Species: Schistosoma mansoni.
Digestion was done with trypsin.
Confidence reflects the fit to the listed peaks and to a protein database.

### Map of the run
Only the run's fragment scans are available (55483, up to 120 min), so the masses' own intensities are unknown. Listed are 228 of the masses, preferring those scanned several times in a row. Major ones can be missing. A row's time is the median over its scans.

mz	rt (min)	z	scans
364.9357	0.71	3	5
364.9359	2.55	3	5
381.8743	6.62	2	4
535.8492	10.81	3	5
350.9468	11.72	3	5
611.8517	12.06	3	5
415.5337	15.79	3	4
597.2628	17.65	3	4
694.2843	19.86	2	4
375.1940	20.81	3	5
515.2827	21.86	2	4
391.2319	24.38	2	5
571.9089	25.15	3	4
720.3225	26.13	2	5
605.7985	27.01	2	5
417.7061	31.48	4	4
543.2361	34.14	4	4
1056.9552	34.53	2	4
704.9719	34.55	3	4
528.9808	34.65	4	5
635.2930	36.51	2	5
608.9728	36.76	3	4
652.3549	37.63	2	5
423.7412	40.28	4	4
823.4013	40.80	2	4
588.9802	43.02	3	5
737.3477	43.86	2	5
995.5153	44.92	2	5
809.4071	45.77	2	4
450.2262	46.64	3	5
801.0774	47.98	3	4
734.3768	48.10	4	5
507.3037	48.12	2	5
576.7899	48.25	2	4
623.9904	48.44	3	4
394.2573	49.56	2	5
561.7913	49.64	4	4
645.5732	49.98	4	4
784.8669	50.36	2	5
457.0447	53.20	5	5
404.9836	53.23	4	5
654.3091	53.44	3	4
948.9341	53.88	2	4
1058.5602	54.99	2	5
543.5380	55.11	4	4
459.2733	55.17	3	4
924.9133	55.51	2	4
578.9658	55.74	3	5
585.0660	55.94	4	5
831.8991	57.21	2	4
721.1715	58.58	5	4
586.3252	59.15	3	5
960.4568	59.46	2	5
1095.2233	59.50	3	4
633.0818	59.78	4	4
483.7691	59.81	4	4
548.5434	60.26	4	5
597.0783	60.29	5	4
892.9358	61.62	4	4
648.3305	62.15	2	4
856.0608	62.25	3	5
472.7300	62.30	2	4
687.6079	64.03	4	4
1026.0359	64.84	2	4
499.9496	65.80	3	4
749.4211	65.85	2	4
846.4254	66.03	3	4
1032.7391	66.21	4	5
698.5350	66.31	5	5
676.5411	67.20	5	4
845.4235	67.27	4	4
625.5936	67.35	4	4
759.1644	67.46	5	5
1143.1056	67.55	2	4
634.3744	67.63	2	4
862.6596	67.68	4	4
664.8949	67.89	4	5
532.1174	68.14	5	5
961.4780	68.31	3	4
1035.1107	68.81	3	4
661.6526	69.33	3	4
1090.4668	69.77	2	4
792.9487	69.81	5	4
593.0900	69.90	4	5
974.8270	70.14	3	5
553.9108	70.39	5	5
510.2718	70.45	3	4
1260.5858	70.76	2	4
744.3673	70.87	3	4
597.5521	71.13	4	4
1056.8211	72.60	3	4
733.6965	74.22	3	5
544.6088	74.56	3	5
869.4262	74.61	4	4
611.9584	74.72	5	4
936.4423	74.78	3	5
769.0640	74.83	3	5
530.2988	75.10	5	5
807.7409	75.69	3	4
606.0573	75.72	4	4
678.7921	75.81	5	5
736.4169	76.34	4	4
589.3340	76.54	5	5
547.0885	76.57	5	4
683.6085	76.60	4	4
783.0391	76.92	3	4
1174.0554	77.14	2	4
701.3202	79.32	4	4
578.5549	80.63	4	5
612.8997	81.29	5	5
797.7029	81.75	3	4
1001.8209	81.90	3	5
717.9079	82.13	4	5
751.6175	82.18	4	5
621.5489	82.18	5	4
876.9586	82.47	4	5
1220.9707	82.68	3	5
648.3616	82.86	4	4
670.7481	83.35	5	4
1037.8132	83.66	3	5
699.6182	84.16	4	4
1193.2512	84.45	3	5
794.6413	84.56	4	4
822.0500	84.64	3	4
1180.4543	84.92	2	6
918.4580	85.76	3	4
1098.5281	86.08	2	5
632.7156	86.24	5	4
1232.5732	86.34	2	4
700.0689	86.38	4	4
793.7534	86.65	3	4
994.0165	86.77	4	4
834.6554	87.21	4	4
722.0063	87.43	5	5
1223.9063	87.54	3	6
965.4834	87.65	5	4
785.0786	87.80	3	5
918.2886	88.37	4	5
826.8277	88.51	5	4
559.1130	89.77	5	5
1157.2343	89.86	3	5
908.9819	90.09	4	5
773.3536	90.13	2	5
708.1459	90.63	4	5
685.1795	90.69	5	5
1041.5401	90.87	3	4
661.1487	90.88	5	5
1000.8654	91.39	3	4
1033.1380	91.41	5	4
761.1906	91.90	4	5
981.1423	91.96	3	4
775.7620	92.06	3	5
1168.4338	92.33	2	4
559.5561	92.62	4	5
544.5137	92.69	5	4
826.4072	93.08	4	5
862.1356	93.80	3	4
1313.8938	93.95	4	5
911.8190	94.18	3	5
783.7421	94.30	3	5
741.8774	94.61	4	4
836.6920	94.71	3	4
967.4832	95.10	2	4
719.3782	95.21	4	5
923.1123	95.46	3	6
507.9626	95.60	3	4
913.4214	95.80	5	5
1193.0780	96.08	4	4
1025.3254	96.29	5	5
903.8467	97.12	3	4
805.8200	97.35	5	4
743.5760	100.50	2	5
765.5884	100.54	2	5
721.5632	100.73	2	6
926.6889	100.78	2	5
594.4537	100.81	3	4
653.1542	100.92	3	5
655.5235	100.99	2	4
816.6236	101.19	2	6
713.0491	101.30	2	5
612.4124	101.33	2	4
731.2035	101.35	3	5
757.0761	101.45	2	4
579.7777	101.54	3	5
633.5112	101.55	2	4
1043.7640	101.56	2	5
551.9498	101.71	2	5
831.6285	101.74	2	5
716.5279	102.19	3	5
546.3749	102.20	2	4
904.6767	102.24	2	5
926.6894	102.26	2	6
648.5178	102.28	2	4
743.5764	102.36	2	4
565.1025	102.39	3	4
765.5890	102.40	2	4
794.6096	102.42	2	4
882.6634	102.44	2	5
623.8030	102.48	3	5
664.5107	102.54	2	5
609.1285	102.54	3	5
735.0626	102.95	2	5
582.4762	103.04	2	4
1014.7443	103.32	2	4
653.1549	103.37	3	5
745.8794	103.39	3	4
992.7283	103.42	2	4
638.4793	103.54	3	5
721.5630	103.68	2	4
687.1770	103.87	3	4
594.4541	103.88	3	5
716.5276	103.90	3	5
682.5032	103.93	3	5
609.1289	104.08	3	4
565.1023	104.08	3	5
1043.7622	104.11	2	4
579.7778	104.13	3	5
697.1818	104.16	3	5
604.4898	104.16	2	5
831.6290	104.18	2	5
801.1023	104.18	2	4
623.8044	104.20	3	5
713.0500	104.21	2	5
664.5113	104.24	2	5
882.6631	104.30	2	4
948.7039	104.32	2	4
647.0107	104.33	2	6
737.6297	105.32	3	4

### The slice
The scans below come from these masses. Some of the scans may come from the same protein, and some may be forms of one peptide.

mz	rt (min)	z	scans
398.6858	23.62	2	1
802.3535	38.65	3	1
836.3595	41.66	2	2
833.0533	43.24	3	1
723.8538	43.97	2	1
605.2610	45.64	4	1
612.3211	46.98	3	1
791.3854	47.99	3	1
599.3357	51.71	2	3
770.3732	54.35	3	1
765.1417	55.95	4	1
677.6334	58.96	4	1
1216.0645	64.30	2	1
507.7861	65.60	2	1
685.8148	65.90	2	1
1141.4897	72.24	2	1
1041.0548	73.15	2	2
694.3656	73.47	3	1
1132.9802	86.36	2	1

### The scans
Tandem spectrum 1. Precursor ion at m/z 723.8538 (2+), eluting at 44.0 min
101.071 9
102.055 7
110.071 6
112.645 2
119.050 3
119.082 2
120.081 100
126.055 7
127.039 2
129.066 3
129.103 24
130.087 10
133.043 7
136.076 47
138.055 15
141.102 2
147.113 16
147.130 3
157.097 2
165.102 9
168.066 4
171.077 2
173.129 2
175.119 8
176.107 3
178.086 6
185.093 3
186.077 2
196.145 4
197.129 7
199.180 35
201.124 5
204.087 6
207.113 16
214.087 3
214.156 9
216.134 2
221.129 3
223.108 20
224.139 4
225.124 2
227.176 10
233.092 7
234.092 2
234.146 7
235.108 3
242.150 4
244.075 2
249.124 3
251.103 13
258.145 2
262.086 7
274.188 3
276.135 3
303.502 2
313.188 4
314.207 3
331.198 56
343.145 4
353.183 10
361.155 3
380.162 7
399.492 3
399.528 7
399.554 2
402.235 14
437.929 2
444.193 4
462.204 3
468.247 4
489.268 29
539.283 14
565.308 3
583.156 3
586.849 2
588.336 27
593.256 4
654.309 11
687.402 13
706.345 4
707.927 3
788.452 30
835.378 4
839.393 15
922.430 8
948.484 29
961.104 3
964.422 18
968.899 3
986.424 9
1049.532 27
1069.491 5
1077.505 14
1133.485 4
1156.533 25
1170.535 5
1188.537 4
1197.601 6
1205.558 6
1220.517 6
Best hit: YSFTC(+57.02)TVVSAPSK
ID confidence: secure
From: Basement membrane-specific heparan sulfate proteoglycan core protein (A0A5K4FGK9)
What each peak is: 147.113 y_1; 234.146 y_2; 331.198 y_3; 402.235 y_4; 489.268 y_5; 588.336 y_6; 687.402 y_7; 788.452 y_8; 948.484 y_9; 1049.532 y_10; 251.103 b_2; 129.103 y_1-H2O; 130.087 y_1-NH3; 216.134 y_2-H2O; 313.188 y_3-H2O; 233.092 b_2-H2O; 380.162 b_3-H2O; 223.108 a_2; 157.097 PS-CO internal; 173.129 TV-CO internal; 185.093 PS internal; 201.124 TV internal; 207.113 SF-CO internal; 221.129 FT-CO internal; 234.092 TC(+57.02)-CO internal; 235.108 SF internal; 244.075 TC(+57.02)-H2O internal; 249.124 FT internal; 258.145 VSA internal; 262.086 TC(+57.02) internal; 343.145 C(+57.02)TV-H2O internal; 361.155 C(+57.02)TV internal; 462.204 TC(+57.02)TV internal; 120.081 Imm-F; 133.043 Imm-C(cam); 136.076 Imm-Y

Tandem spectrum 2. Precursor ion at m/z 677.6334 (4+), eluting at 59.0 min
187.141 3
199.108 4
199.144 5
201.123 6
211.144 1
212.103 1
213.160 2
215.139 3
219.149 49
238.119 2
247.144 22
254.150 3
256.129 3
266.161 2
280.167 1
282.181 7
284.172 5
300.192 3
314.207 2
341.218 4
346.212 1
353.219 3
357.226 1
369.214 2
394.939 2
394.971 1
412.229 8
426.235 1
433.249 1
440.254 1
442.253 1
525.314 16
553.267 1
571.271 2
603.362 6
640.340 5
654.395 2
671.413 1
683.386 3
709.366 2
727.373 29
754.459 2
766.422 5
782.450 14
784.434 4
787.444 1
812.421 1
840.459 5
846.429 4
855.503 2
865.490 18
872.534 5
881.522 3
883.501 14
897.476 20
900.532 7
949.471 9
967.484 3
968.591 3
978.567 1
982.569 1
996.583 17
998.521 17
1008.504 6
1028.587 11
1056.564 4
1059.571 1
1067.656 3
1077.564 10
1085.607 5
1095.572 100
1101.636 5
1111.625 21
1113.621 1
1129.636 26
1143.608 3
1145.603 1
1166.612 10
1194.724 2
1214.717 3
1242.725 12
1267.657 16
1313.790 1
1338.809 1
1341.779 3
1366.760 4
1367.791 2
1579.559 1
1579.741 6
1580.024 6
Best hit: FVVTRPSLQTIVVTAPTGISDIGAHK
ID confidence: secure
From: Basement membrane-specific heparan sulfate proteoglycan core protein (A0A5K4FGK9)
What each peak is: 284.172 y_2; 412.229 y_4; 525.314 y_5; 640.340 y_6; 727.373 y_7; 840.459 y_8; 897.476 y_9; 998.521 y_10; 1095.572 y_11; 1166.612 y_12; 1267.657 y_13; 247.144 b_2; 346.212 b_3; 603.362 b_5; 787.444 b_7; 900.532 b_8; 1028.587 b_9; 1129.636 b_10; 1242.725 b_11; 1341.779 b_12; 855.503 b_16 2+; 266.161 y_2-H2O; 709.366 y_7-H2O; 1077.564 y_11-H2O; 683.386 b_6-NH3; 883.501 b_8-NH3; 442.253 b_8-NH3 2+; 1111.625 b_10-H2O; 982.569 b_19-NH3 2+; 219.149 a_2; 872.534 a_8; 1101.636 a_10; 1214.717 a_11; 1313.790 a_12; 199.108 PT internal; 199.144 VV internal; 201.123 VT internal; 213.160 IV internal; 215.139 TI internal; 238.119 PTG-H2O internal; 256.129 PTG internal; 282.181 VVT-H2O internal; 300.192 VVT internal; 314.207 TIV internal; 357.226 VTR internal; 369.214 VTAP internal; 426.235 PSLQ internal; 571.271 PTGISD internal

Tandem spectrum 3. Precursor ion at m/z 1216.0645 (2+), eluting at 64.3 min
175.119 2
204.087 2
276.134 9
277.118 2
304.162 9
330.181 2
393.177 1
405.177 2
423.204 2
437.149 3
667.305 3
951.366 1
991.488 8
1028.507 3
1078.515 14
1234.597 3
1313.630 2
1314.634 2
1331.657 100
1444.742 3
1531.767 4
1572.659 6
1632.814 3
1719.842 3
Best hit: FQFEC(+57.02)STSIPGVSPQVTFDER
ID confidence: secure
From: Basement membrane-specific heparan sulfate proteoglycan core protein (A0A5K4FGK9)
What each peak is: 175.119 y_1; 304.162 y_2; 667.305 y_5; 991.488 y_8; 1078.515 y_9; 1234.597 y_11; 1331.657 y_12; 1444.742 y_13; 1531.767 y_14; 1632.814 y_15; 1719.842 y_16; 276.134 b_2; 423.204 b_3; 1314.634 y_12-NH3; 277.118 FE internal; 405.177 QFE internal; 437.149 FEC(+57.02) internal

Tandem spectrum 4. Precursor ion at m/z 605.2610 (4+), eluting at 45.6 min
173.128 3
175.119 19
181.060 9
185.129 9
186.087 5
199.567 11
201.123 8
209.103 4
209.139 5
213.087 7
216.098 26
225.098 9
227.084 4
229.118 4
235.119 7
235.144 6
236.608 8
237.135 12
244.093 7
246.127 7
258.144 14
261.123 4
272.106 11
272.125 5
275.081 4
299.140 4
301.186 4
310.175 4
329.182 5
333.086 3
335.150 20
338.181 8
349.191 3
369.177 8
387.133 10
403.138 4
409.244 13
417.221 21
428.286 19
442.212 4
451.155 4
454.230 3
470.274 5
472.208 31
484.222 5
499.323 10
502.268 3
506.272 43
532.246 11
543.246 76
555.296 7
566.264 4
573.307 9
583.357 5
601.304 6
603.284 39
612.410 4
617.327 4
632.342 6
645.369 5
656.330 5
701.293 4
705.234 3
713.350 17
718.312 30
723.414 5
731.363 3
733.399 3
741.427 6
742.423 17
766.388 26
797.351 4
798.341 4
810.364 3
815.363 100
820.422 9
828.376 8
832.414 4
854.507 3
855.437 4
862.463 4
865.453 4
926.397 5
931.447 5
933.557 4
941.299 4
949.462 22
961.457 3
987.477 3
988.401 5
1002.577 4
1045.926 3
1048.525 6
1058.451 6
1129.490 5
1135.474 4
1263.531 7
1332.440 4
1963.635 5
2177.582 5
Best hit: C(+39.99)KDGTC(+57.02)ILSHQFC(+57.02)DGIAHC(+57.02)R
ID confidence: favoured
From: Basement membrane-specific heparan sulfate proteoglycan core protein (A0A5K4FGK9), if the peptide is right
What each peak is: 175.119 y_1; 335.150 y_2; 472.208 y_3; 236.608 y_3 2+; 543.246 y_4; 272.125 y_4 2+; 656.330 y_5; 713.350 y_6; 828.376 y_7; 988.401 y_8; 1135.474 y_9; 1263.531 y_10; 272.106 b_2; 387.133 b_3; 705.234 b_6; 810.364 y_7-H2O; 1129.490 y_19-NH3 2+; 333.086 C(+57.02)DG internal; 338.181 LSH internal

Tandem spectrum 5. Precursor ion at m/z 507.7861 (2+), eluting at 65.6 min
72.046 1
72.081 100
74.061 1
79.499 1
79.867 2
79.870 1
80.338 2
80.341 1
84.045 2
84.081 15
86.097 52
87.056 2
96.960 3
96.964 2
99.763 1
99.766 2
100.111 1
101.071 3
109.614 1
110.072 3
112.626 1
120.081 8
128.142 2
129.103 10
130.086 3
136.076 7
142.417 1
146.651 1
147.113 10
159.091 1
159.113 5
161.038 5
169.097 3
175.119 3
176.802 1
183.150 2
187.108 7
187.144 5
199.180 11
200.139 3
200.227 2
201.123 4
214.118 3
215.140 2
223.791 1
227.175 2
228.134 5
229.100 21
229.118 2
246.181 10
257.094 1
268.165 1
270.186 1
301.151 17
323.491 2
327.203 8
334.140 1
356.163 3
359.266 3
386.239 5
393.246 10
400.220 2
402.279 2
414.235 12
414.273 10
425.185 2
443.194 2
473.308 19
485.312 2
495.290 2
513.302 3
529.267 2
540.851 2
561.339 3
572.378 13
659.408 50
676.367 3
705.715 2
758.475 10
Best hit: C(+39.99)IVSVNIVK
ID confidence: favoured
From: Basement membrane-specific heparan sulfate proteoglycan core protein (A0A5K4FGK9), if the peptide is right
What each peak is: 147.113 y_1; 246.181 y_2; 359.266 y_3; 473.308 y_4; 572.378 y_5; 659.408 y_6; 758.475 y_7; 257.094 b_2; 356.163 b_3; 443.194 b_4; 129.103 y_1-H2O; 130.086 y_1-NH3; 425.185 b_4-H2O; 229.100 a_2; 159.113 VS-CO internal; 169.097 VS-H2O internal; 187.108 VS internal; 200.139 NI-CO internal; 214.118 VN internal; 228.134 NI internal; 301.151 SVN internal; 327.203 VNI internal; 400.220 VSVN internal; 414.235 SVNI internal; 72.081 Imm-V; 84.081 Imm-K-NH3; 86.097 Imm-L/I; 87.056 Imm-N

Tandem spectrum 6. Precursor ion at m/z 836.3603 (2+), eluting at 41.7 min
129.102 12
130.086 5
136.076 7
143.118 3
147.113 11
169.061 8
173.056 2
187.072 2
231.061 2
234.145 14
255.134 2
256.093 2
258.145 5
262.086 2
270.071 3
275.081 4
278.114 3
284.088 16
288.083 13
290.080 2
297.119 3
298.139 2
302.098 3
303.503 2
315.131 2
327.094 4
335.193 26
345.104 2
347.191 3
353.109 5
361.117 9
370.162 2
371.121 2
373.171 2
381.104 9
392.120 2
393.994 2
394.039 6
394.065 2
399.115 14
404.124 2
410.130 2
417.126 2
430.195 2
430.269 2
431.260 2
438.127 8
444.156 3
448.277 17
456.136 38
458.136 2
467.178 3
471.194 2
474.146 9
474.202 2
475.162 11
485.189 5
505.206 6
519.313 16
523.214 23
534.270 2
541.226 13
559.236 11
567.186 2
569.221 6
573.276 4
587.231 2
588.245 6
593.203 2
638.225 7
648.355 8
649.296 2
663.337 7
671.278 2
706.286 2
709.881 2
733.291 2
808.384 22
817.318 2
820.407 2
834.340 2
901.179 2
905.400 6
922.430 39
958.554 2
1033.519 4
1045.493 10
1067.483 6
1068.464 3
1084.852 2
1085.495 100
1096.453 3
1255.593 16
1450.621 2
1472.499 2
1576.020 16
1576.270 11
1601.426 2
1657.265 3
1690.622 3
Best hit: EGDDGIYNC(+57.02)EALTSK
ID confidence: secure
From: Basement membrane-specific heparan sulfate proteoglycan core protein (A0A5K4FGK9)
What each peak is: 147.113 y_1; 234.145 y_2; 335.193 y_3; 448.277 y_4; 519.313 y_5; 648.355 y_6; 808.384 y_7; 922.430 y_8; 1085.495 y_9; 1255.593 y_11; 187.072 b_2; 302.098 b_3; 417.126 b_4; 474.146 b_5; 587.231 b_6; 129.102 y_1-H2O; 130.086 y_1-NH3; 430.269 y_4-H2O; 905.400 y_8-NH3; 1067.483 y_9-H2O; 1068.464 y_9-NH3; 169.061 b_2-H2O; 284.088 b_3-H2O; 399.115 b_4-H2O; 456.136 b_5-H2O; 569.221 b_6-H2O; 559.236 a_6; 173.056 GD internal; 231.061 DD internal; 262.086 C(+57.02)E-CO internal; 275.081 NC(+57.02) internal; 278.114 YN internal; 288.083 GDD internal; 290.080 C(+57.02)E internal; 345.104 GDDG internal; 361.117 C(+57.02)EA internal; 404.124 NC(+57.02)E internal; 474.202 C(+57.02)EAL internal; 475.162 NC(+57.02)EA internal; 567.186 YNC(+57.02)E internal; 136.076 Imm-Y

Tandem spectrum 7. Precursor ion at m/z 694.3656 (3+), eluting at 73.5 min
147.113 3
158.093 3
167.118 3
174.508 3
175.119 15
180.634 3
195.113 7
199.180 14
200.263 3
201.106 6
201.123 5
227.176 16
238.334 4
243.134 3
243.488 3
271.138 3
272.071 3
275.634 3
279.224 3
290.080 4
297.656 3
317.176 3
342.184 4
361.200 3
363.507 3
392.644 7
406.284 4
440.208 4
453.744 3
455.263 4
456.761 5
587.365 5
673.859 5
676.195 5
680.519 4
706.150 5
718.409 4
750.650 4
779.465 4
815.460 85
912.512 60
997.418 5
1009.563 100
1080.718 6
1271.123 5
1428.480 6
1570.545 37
Best hit: LILEC(+57.02)EASGVPPPMIIWR
ID confidence: probable
From: Basement membrane-specific heparan sulfate proteoglycan core protein (A0A5K4FGK9)
What each peak is: 175.119 y_1; 361.200 y_2; 587.365 y_4; 718.409 y_5; 815.460 y_6; 912.512 y_7; 456.761 y_7 2+; 1009.563 y_8; 227.176 b_2; 158.093 y_1-NH3; 199.180 a_2; 167.118 PP-CO internal; 195.113 PP internal; 243.134 LE internal; 272.071 EC(+57.02)-H2O internal; 290.080 EC(+57.02) internal; 342.184 PMI internal

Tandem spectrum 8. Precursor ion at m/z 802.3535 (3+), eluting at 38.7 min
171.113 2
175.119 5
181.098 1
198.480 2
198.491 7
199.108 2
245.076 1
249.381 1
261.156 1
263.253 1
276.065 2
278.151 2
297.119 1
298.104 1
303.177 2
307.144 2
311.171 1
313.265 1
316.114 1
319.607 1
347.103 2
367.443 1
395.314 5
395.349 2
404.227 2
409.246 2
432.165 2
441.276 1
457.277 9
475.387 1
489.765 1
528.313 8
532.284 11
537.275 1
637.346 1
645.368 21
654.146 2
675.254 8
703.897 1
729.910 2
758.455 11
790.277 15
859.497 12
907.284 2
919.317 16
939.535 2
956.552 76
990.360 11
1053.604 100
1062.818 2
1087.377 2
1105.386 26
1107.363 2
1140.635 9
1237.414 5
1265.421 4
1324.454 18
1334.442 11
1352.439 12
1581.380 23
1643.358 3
Best hit: DC(+57.02)RGGEDEADC(+57.02)SPPTIIQTQR
ID confidence: secure
From: Basement membrane-specific heparan sulfate proteoglycan core protein (A0A5K4FGK9)
What each peak is: 175.119 y_1; 303.177 y_2; 404.227 y_3; 532.284 y_4; 645.368 y_5; 758.455 y_6; 859.497 y_7; 956.552 y_8; 1053.604 y_9; 1140.635 y_10; 276.065 b_2; 432.165 b_3; 675.254 b_6; 790.277 b_7; 919.317 b_8; 990.360 b_9; 1105.386 b_10; 1265.421 b_11; 1352.439 b_12; 939.535 y_8-NH3; 1087.377 b_10-H2O; 1334.442 b_12-H2O; 1237.414 a_11; 1324.454 a_12; 171.113 PT-CO internal; 181.098 PT-H2O internal; 199.108 PT internal; 245.076 ED internal; 298.104 DEA-H2O internal; 316.114 DEA internal; 347.103 ADC(+57.02) internal; 409.246 PPTI internal

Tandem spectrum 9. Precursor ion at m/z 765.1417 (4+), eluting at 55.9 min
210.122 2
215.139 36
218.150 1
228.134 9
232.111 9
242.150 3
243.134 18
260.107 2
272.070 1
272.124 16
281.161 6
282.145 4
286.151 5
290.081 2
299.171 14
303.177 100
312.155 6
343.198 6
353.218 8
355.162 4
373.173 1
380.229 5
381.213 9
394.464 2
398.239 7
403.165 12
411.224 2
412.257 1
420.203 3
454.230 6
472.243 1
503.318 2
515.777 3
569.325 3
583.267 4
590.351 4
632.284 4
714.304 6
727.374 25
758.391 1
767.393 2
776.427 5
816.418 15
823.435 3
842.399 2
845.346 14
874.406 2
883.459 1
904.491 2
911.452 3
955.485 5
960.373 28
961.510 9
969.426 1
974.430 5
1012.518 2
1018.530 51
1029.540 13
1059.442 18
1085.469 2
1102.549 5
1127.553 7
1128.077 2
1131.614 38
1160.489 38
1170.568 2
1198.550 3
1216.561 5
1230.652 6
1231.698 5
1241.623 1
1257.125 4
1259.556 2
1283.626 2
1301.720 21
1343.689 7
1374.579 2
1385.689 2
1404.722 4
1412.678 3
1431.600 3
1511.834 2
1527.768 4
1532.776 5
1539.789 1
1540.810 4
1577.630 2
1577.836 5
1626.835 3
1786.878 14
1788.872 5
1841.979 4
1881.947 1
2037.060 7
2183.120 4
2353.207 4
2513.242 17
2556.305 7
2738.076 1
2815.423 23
Best hit: LEC(+57.02)VTDRPGTSPVLQFIDGRPITSDQR
ID confidence: probable
From: Basement membrane-specific heparan sulfate proteoglycan core protein (A0A5K4FGK9)
What each peak is: 303.177 y_2; 816.418 y_7; 1029.540 y_9; 1404.722 y_12; 1532.776 y_13; 823.435 y_14 2+; 1841.979 y_16; 2556.305 y_23; 2815.423 y_25; 243.134 b_2; 403.165 b_3; 874.406 b_7; 1216.561 b_11; 1412.678 b_13; 286.151 y_2-NH3; 955.485 y_8-NH3; 1012.518 y_9-NH3; 1127.553 y_10-NH3; 1198.550 b_11-H2O; 215.139 a_2
Probably mixed in: VGDVTVDMMYGGMR, charge 2, m/z 765.84; its peaks: 272.124 b_3; 420.203 y_4; 583.267 y_5; 714.304 y_6; 845.346 y_7; 960.373 y_8; 1059.442 y_9; 1160.489 y_10; 1259.556 y_11; 1374.579 y_12; 1431.600 y_13

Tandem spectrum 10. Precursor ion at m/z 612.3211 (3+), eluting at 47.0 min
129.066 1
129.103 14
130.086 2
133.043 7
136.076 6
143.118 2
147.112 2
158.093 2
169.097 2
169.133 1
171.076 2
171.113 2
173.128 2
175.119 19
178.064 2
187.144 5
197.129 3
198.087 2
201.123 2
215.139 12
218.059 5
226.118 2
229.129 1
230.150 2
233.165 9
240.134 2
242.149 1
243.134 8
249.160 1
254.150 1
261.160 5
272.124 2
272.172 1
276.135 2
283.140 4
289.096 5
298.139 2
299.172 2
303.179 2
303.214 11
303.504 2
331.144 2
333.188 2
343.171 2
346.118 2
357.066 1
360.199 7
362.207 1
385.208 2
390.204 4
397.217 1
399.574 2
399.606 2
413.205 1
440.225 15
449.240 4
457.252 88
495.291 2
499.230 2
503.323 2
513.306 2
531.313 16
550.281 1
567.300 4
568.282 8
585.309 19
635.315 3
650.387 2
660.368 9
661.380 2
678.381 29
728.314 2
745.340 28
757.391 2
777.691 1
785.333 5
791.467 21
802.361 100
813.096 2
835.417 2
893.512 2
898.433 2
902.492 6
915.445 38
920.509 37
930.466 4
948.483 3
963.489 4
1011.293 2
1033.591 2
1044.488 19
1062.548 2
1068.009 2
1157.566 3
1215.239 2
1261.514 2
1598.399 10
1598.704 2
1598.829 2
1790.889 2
Best hit: KTSTIFIELGC(+57.02)QPGQR
ID confidence: secure
From: Basement membrane-specific heparan sulfate proteoglycan core protein (A0A5K4FGK9)
What each peak is: 175.119 y_1; 303.179 y_2; 360.199 y_3; 457.252 y_4; 229.129 y_4 2+; 585.309 y_5; 745.340 y_6; 802.361 y_7; 915.445 y_8; 1044.488 y_9; 1157.566 y_10; 230.150 b_2; 531.313 b_5; 678.381 b_6; 791.467 b_7; 920.509 b_8; 1033.591 b_9; 158.093 y_1-NH3; 343.171 y_3-NH3; 440.225 y_4-NH3; 568.282 y_5-NH3; 728.314 y_6-NH3; 785.333 y_7-NH3; 299.172 b_3-H2O; 513.306 b_5-H2O; 660.368 b_6-H2O; 902.492 b_8-H2O; 650.387 a_6; 143.118 LG-CO internal; 171.113 LG internal; 187.144 TI-CO internal; 197.129 TI-H2O internal; 215.139 TI internal; 218.059 GC(+57.02) internal; 226.118 QP internal; 233.165 IF-CO internal; 243.134 IE internal; 261.160 IF internal; 283.140 QPG internal; 289.096 C(+57.02)Q internal; 331.144 LGC(+57.02) internal; 346.118 GC(+57.02)Q internal; 362.207 TIF internal; 390.204 FIE internal; 449.240 STIF internal; 133.043 Imm-C(cam)

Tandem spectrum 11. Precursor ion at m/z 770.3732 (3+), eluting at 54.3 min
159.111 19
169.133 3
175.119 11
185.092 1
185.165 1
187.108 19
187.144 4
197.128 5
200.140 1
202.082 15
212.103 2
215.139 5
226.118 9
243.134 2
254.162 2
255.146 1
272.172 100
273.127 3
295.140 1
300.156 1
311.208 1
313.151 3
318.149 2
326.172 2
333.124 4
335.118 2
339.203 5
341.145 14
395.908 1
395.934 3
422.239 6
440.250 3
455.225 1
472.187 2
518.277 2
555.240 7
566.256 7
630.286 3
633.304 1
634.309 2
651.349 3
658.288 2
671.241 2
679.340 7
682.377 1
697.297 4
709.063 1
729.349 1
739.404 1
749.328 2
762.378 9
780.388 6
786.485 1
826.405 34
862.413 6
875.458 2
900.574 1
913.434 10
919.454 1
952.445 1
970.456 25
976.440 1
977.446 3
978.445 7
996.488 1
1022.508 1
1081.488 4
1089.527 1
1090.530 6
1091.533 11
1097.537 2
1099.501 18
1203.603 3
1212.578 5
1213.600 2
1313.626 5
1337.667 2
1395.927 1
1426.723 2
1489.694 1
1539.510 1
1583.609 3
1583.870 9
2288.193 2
Best hit: SVMPGGEPQITLEGSPVENDPR
ID confidence: secure
From: Basement membrane-specific heparan sulfate proteoglycan core protein (A0A5K4FGK9)
What each peak is: 175.119 y_1; 272.172 y_2; 630.286 y_5; 729.349 y_6; 826.405 y_7; 913.434 y_8; 970.456 y_9; 1099.501 y_10; 1212.578 y_11; 1313.626 y_12; 1426.723 y_13; 919.454 y_17 2+; 187.108 b_2; 318.149 b_3; 658.288 b_7; 996.488 b_10; 1097.537 b_11; 254.162 y_2-H2O; 255.146 y_2-NH3; 952.445 y_9-H2O; 1081.488 y_10-H2O; 159.111 a_2; 169.133 PV-CO internal; 185.092 SP internal; 187.144 IT-CO internal; 197.128 PV internal; 212.103 PGG internal; 215.139 IT internal; 226.118 PQ internal; 243.134 LE internal; 300.156 LEG internal; 326.172 PVE internal; 339.203 PQI internal; 341.145 PGGE internal; 440.250 PQIT internal; 555.240 PVEND internal; 566.256 PGGEPQ internal; 682.377 PQITLE internal

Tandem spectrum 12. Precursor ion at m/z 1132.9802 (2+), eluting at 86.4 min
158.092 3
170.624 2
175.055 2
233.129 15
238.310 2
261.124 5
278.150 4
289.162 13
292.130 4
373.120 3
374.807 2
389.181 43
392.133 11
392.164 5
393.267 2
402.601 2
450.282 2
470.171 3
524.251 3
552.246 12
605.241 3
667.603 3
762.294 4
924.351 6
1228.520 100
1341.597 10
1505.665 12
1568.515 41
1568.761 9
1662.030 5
Best hit: C(+39.99)GTAPYQYIPFAYWC(+57.02)DGGR
ID confidence: outside chance
From: Basement membrane-specific heparan sulfate proteoglycan core protein (A0A5K4FGK9), if the peptide is right
What each peak is: 289.162 y_3; 1228.520 y_10; 1341.597 y_11; 373.120 b_4; 470.171 b_5; 924.351 b_8; 158.092 y_1-NH3; 233.129 PY-CO internal; 261.124 PY internal; 292.130 YQ internal; 389.181 PYQ internal; 552.246 PYQY internal

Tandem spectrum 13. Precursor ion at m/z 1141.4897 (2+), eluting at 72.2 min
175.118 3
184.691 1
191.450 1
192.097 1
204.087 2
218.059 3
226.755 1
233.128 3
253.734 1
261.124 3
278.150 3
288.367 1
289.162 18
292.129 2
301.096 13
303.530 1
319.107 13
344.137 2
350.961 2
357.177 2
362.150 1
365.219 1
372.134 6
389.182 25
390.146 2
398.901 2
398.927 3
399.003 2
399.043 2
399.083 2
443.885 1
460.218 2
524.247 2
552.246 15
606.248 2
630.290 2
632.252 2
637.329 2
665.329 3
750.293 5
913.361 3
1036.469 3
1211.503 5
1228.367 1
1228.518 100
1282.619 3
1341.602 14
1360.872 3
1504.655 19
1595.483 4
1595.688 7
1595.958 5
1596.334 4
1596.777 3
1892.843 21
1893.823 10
Best hit: C(+57.02)GTAPYQYIPFAYWC(+57.02)DGGR
ID confidence: secure
From: Basement membrane-specific heparan sulfate proteoglycan core protein (A0A5K4FGK9)
What each peak is: 175.118 y_1; 289.162 y_3; 750.293 y_6; 913.361 y_7; 1228.518 y_10; 1341.602 y_11; 1504.655 y_12; 1892.843 y_15; 218.059 b_2; 319.107 b_3; 390.146 b_4; 1211.503 y_10-NH3; 606.248 y_10-NH3 2+; 301.096 b_3-H2O; 372.134 b_4-H2O; 632.252 b_6-H2O; 362.150 a_4; 233.128 PY-CO internal; 261.124 PY internal; 292.129 YQ internal; 389.182 PYQ internal; 460.218 APYQ internal; 552.246 PYQY internal; 665.329 PYQYI internal

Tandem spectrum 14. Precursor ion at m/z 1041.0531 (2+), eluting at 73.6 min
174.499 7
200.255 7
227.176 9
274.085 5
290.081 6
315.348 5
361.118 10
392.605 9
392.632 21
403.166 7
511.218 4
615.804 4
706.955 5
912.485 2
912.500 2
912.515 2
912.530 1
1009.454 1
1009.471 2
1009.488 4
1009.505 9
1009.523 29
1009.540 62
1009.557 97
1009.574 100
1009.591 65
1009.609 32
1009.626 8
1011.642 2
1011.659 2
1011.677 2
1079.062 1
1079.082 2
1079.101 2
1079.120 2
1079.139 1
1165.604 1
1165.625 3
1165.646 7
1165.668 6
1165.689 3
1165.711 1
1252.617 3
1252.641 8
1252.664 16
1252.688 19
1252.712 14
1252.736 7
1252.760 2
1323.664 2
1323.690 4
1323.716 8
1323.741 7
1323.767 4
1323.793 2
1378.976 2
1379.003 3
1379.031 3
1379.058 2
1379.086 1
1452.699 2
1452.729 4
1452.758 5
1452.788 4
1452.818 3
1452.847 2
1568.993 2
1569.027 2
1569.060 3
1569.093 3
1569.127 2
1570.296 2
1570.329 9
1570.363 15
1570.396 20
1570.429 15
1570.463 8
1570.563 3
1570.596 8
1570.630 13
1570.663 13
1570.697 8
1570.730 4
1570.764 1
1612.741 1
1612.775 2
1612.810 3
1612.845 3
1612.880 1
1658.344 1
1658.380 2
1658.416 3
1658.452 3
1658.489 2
The same neutral mass as scan 7, in a different charge state and at about the same time. Recurring here: that scan's b_2, y_7 and y_8.
Best hit: LILEC(+57.02)EASGVPPPMIIWR
ID confidence: probable
From: Basement membrane-specific heparan sulfate proteoglycan core protein (A0A5K4FGK9)
What each peak is: 912.515 y_7; 1009.557 y_8; 1165.646 y_10; 1252.688 y_11; 1323.716 y_12; 1452.758 y_13; 1612.810 y_14; 227.176 b_2

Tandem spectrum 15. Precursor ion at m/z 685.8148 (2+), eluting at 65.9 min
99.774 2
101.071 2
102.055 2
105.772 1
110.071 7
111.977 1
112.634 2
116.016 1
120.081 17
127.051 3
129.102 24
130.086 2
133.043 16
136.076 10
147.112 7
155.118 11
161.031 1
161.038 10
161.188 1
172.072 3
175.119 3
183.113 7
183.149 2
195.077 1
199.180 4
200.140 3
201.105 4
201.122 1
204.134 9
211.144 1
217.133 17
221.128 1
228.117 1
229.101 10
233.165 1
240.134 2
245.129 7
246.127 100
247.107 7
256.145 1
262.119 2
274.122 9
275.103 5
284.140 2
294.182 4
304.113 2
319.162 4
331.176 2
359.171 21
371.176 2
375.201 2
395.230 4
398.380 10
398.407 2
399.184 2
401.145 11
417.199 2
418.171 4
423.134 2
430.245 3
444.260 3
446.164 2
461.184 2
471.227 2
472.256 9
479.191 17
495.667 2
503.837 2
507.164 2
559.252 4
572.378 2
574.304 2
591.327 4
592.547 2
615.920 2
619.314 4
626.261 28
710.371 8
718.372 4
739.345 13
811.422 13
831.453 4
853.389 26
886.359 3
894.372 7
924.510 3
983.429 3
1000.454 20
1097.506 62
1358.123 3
Best hit: C(+57.02)LPFNLFC(+57.02)DGK
ID confidence: secure
From: Basement membrane-specific heparan sulfate proteoglycan core protein (A0A5K4FGK9)
What each peak is: 147.112 y_1; 204.134 y_2; 319.162 y_3; 479.191 y_4; 626.261 y_5; 739.345 y_6; 853.389 y_7; 1000.454 y_8; 1097.506 y_9; 274.122 b_2; 371.176 b_3; 129.102 y_1-H2O; 130.086 y_1-NH3; 461.184 y_4-H2O; 983.429 y_8-NH3; 133.043 a_1; 246.127 a_2; 183.149 LP-CO internal; 211.144 LP internal; 217.133 PF-CO internal; 245.129 PF internal; 262.119 FN internal; 359.171 PFN internal; 375.201 FNL internal; 423.134 FC(+57.02)D internal; 472.256 LPFN internal; 120.081 Imm-F

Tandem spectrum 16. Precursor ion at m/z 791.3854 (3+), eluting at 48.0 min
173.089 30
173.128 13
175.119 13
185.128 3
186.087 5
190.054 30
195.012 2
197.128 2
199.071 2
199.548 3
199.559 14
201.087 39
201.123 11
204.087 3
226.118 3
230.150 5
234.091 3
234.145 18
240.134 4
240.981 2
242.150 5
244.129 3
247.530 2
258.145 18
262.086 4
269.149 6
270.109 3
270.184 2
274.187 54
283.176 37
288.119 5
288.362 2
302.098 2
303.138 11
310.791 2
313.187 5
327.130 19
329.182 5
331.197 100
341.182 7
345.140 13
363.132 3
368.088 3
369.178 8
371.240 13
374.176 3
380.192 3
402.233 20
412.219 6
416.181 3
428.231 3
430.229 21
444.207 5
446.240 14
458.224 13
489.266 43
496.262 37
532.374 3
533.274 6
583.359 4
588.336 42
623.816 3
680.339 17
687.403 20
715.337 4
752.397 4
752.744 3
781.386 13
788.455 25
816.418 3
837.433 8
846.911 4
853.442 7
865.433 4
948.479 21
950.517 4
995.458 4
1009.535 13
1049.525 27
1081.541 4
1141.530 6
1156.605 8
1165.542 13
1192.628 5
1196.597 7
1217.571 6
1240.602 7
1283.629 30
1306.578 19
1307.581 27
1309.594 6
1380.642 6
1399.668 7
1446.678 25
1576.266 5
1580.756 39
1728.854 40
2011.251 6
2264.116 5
Relative to scan 1, the neutral mass is about 925.44 Da heavier. Recurring here: that scan's y_3, y_4, y_5, y_6, y_7, y_8, y_9 and y_10.
Best hit: AESGIADPGKYSFTC(+57.02)TVVSAPSK
ID confidence: secure
From: Basement membrane-specific heparan sulfate proteoglycan core protein (A0A5K4FGK9)
What each peak is: 234.145 y_2; 331.197 y_3; 402.233 y_4; 489.266 y_5; 588.336 y_6; 687.403 y_7; 788.455 y_8; 948.479 y_9; 1049.525 y_10; 1196.597 y_11; 1283.629 y_12; 1728.854 y_16; 201.087 b_2; 288.119 b_3; 345.140 b_4; 458.224 b_5; 313.187 y_3-H2O; 715.337 y_13-NH3 2+; 270.109 b_3-H2O; 327.130 b_4-H2O; 430.229 a_5; 173.128 TV-CO internal; 185.128 IA internal; 201.123 TV internal; 234.091 TC(+57.02)-CO internal; 240.134 SGI-H2O internal; 242.150 GIA internal; 258.145 SGI internal; 262.086 TC(+57.02) internal; 283.176 PGK internal; 329.182 SGIA internal; 363.132 TC(+57.02)T internal; 446.240 PGKY internal; 533.274 PGKYS internal; 680.339 PGKYSF internal

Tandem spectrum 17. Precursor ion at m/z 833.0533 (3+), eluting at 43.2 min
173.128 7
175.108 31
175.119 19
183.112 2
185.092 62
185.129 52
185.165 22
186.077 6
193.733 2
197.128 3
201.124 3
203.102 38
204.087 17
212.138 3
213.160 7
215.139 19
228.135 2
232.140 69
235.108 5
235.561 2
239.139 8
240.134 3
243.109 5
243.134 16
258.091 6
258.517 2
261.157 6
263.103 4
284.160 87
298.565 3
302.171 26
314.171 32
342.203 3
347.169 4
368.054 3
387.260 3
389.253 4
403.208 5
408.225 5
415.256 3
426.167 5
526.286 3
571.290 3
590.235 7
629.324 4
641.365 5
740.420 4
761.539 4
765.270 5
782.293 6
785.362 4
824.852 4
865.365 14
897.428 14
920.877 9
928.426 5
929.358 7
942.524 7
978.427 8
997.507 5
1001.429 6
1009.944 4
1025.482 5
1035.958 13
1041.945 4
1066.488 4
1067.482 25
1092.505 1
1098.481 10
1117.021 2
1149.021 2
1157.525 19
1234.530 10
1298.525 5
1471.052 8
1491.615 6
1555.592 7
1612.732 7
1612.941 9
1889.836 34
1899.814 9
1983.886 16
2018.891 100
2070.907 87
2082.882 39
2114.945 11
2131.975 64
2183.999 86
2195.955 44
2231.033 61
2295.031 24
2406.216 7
Best hit: TTVIEIERPC(+57.02)PSGQFQC(+57.02)M(+15.99)DGR
ID confidence: probable
From: Basement membrane-specific heparan sulfate proteoglycan core protein (A0A5K4FGK9)
What each peak is: 175.119 y_1; 232.140 y_2; 347.169 y_3; 782.293 y_6; 929.358 y_7; 1298.525 y_11; 1555.592 y_13; 920.877 y_15 2+; 2082.882 y_17; 1041.945 y_17 2+; 2195.955 y_18; 1098.481 y_18 2+; 2295.031 y_19; 203.102 b_2; 302.171 b_3; 415.256 b_4; 942.524 b_8; 590.235 y_5-CH4SO; 765.270 y_6-NH3; 865.365 y_7-CH4SO; 1234.530 y_11-CH4SO; 1491.615 y_13-CH4SO; 1889.836 y_16-CH4SO; 2018.891 y_17-CH4SO; 1009.944 y_17-CH4SO 2+; 2131.975 y_18-CH4SO; 1066.488 y_18-CH4SO 2+; 2231.033 y_19-CH4SO; 185.092 b_2-H2O; 284.160 b_3-H2O; 526.286 b_5-H2O; 1067.482 b_18-NH3 2+; 175.108 a_2; 387.260 a_4; 342.203 VIE internal
Probably mixed in: ALEISEQESAQREESYEETIR, charge 3, m/z 833.06; its peaks: 185.129 b_2; 314.171 b_3; 389.253 y_3; 897.428 y_7; 1983.886 y_16; 2070.907 y_17; 2183.999 y_18

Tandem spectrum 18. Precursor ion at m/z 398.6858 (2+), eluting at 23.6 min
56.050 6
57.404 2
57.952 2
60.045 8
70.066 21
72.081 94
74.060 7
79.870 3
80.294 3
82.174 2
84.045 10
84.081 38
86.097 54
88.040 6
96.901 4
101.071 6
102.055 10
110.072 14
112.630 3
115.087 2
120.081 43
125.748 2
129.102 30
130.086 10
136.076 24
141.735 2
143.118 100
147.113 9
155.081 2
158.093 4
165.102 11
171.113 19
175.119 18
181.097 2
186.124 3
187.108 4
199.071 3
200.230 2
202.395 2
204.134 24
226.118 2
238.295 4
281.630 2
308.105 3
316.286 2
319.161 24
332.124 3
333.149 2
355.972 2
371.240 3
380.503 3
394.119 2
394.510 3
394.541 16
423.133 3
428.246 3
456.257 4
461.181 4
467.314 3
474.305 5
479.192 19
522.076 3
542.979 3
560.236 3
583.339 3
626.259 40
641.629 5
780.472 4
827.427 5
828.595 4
Best hit: AVFC(+57.02)DGK
ID confidence: secure
From: Basement membrane-specific heparan sulfate proteoglycan core protein (A0A5K4FGK9)
What each peak is: 147.113 y_1; 204.134 y_2; 319.161 y_3; 479.192 y_4; 626.259 y_5; 171.113 b_2; 129.102 y_1-H2O; 130.086 y_1-NH3; 186.124 y_2-H2O; 187.108 y_2-NH3; 461.181 y_4-H2O; 143.118 a_2; 308.105 FC(+57.02) internal; 423.133 FC(+57.02)D internal; 72.081 Imm-V; 84.081 Imm-K-NH3; 88.040 Imm-D; 120.081 Imm-F

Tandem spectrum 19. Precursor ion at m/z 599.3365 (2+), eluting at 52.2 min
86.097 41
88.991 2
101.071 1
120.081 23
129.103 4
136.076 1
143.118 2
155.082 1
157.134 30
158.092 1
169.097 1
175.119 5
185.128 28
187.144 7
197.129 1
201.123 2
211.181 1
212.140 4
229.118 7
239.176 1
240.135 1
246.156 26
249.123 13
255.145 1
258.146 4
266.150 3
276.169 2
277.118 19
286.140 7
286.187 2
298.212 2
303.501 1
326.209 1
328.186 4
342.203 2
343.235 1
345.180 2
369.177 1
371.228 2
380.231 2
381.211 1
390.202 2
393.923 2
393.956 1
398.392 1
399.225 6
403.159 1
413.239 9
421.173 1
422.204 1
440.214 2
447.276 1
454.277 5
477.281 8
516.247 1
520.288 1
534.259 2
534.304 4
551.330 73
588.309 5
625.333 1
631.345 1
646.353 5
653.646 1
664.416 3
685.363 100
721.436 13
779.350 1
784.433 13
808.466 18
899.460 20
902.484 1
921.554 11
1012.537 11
Best hit: AIIDVPGGLDAR via the M+1 peak
ID confidence: secure
From: Basement membrane-specific heparan sulfate proteoglycan core protein (A0A5K4FGK9)
What each peak is: 175.119 y_1; 246.156 y_2; 588.309 y_6; 685.363 y_7; 784.433 y_8; 899.460 y_9; 1012.537 y_10; 185.128 b_2; 298.212 b_3; 413.239 b_4; 158.092 y_1-NH3; 157.134 a_2; 155.082 PG internal; 197.129 VP internal; 201.123 ID-CO internal; 229.118 ID internal; 286.140 GLD internal; 328.186 IDV internal; 342.203 IID internal; 369.177 DVPG internal; 440.214 PGGLD internal; 86.097 Imm-L/I

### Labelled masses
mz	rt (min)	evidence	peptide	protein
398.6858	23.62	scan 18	AVFC(+57.02)DGK	Basement membrane-specific heparan sulfate proteoglycan core protein (A0A5K4FGK9)
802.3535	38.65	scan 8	DC(+57.02)RGGEDEADC(+57.02)SPPTIIQTQR	Basement membrane-specific heparan sulfate proteoglycan core protein (A0A5K4FGK9)
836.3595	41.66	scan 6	EGDDGIYNC(+57.02)EALTSK	Basement membrane-specific heparan sulfate proteoglycan core protein (A0A5K4FGK9)
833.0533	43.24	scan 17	TTVIEIERPC(+57.02)PSGQFQC(+57.02)M(+15.99)DGR	Basement membrane-specific heparan sulfate proteoglycan core protein (A0A5K4FGK9)
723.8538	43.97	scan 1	YSFTC(+57.02)TVVSAPSK	Basement membrane-specific heparan sulfate proteoglycan core protein (A0A5K4FGK9)
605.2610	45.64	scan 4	C(+39.99)KDGTC(+57.02)ILSHQFC(+57.02)DGIAHC(+57.02)R (uncertain)	Basement membrane-specific heparan sulfate proteoglycan core protein (A0A5K4FGK9), if the peptide is right
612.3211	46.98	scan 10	KTSTIFIELGC(+57.02)QPGQR	Basement membrane-specific heparan sulfate proteoglycan core protein (A0A5K4FGK9)
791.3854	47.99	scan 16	AESGIADPGKYSFTC(+57.02)TVVSAPSK	Basement membrane-specific heparan sulfate proteoglycan core protein (A0A5K4FGK9)
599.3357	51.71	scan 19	AIIDVPGGLDAR via the M+1 peak	Basement membrane-specific heparan sulfate proteoglycan core protein (A0A5K4FGK9)
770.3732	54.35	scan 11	SVMPGGEPQITLEGSPVENDPR	Basement membrane-specific heparan sulfate proteoglycan core protein (A0A5K4FGK9)
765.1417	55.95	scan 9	LEC(+57.02)VTDRPGTSPVLQFIDGRPITSDQR	Basement membrane-specific heparan sulfate proteoglycan core protein (A0A5K4FGK9)
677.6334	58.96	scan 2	FVVTRPSLQTIVVTAPTGISDIGAHK	Basement membrane-specific heparan sulfate proteoglycan core protein (A0A5K4FGK9)
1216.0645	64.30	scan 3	FQFEC(+57.02)STSIPGVSPQVTFDER	Basement membrane-specific heparan sulfate proteoglycan core protein (A0A5K4FGK9)
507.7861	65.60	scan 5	C(+39.99)IVSVNIVK (uncertain)	Basement membrane-specific heparan sulfate proteoglycan core protein (A0A5K4FGK9), if the peptide is right
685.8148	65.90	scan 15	C(+57.02)LPFNLFC(+57.02)DGK	Basement membrane-specific heparan sulfate proteoglycan core protein (A0A5K4FGK9)
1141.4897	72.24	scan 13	C(+57.02)GTAPYQYIPFAYWC(+57.02)DGGR	Basement membrane-specific heparan sulfate proteoglycan core protein (A0A5K4FGK9)
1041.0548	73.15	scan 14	LILEC(+57.02)EASGVPPPMIIWR	Basement membrane-specific heparan sulfate proteoglycan core protein (A0A5K4FGK9)
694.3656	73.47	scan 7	LILEC(+57.02)EASGVPPPMIIWR	Basement membrane-specific heparan sulfate proteoglycan core protein (A0A5K4FGK9)
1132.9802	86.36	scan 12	C(+39.99)GTAPYQYIPFAYWC(+57.02)DGGR (only a guess)	Basement membrane-specific heparan sulfate proteoglycan core protein (A0A5K4FGK9), if the peptide is right

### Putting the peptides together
- Scans 1, 2, 3, 6, 7, 8, 9, 10, 11, 13, 14, 15, 16, 17, 18 and 19: 15 peptides of Basement membrane-specific heparan sulfate proteoglycan core protein (A0A5K4FGK9). These scans cover residues 1737-1768, 1801-1821, 1829-1854, 1891-1897, 1936-1957, 1972-1994, 2066-2092, 2103-2114, 2130-2145, 2238-2277, 2289-2306 and 2343-2357 of its 2371 residues. Scans 4, 5 and 12 may belong here too.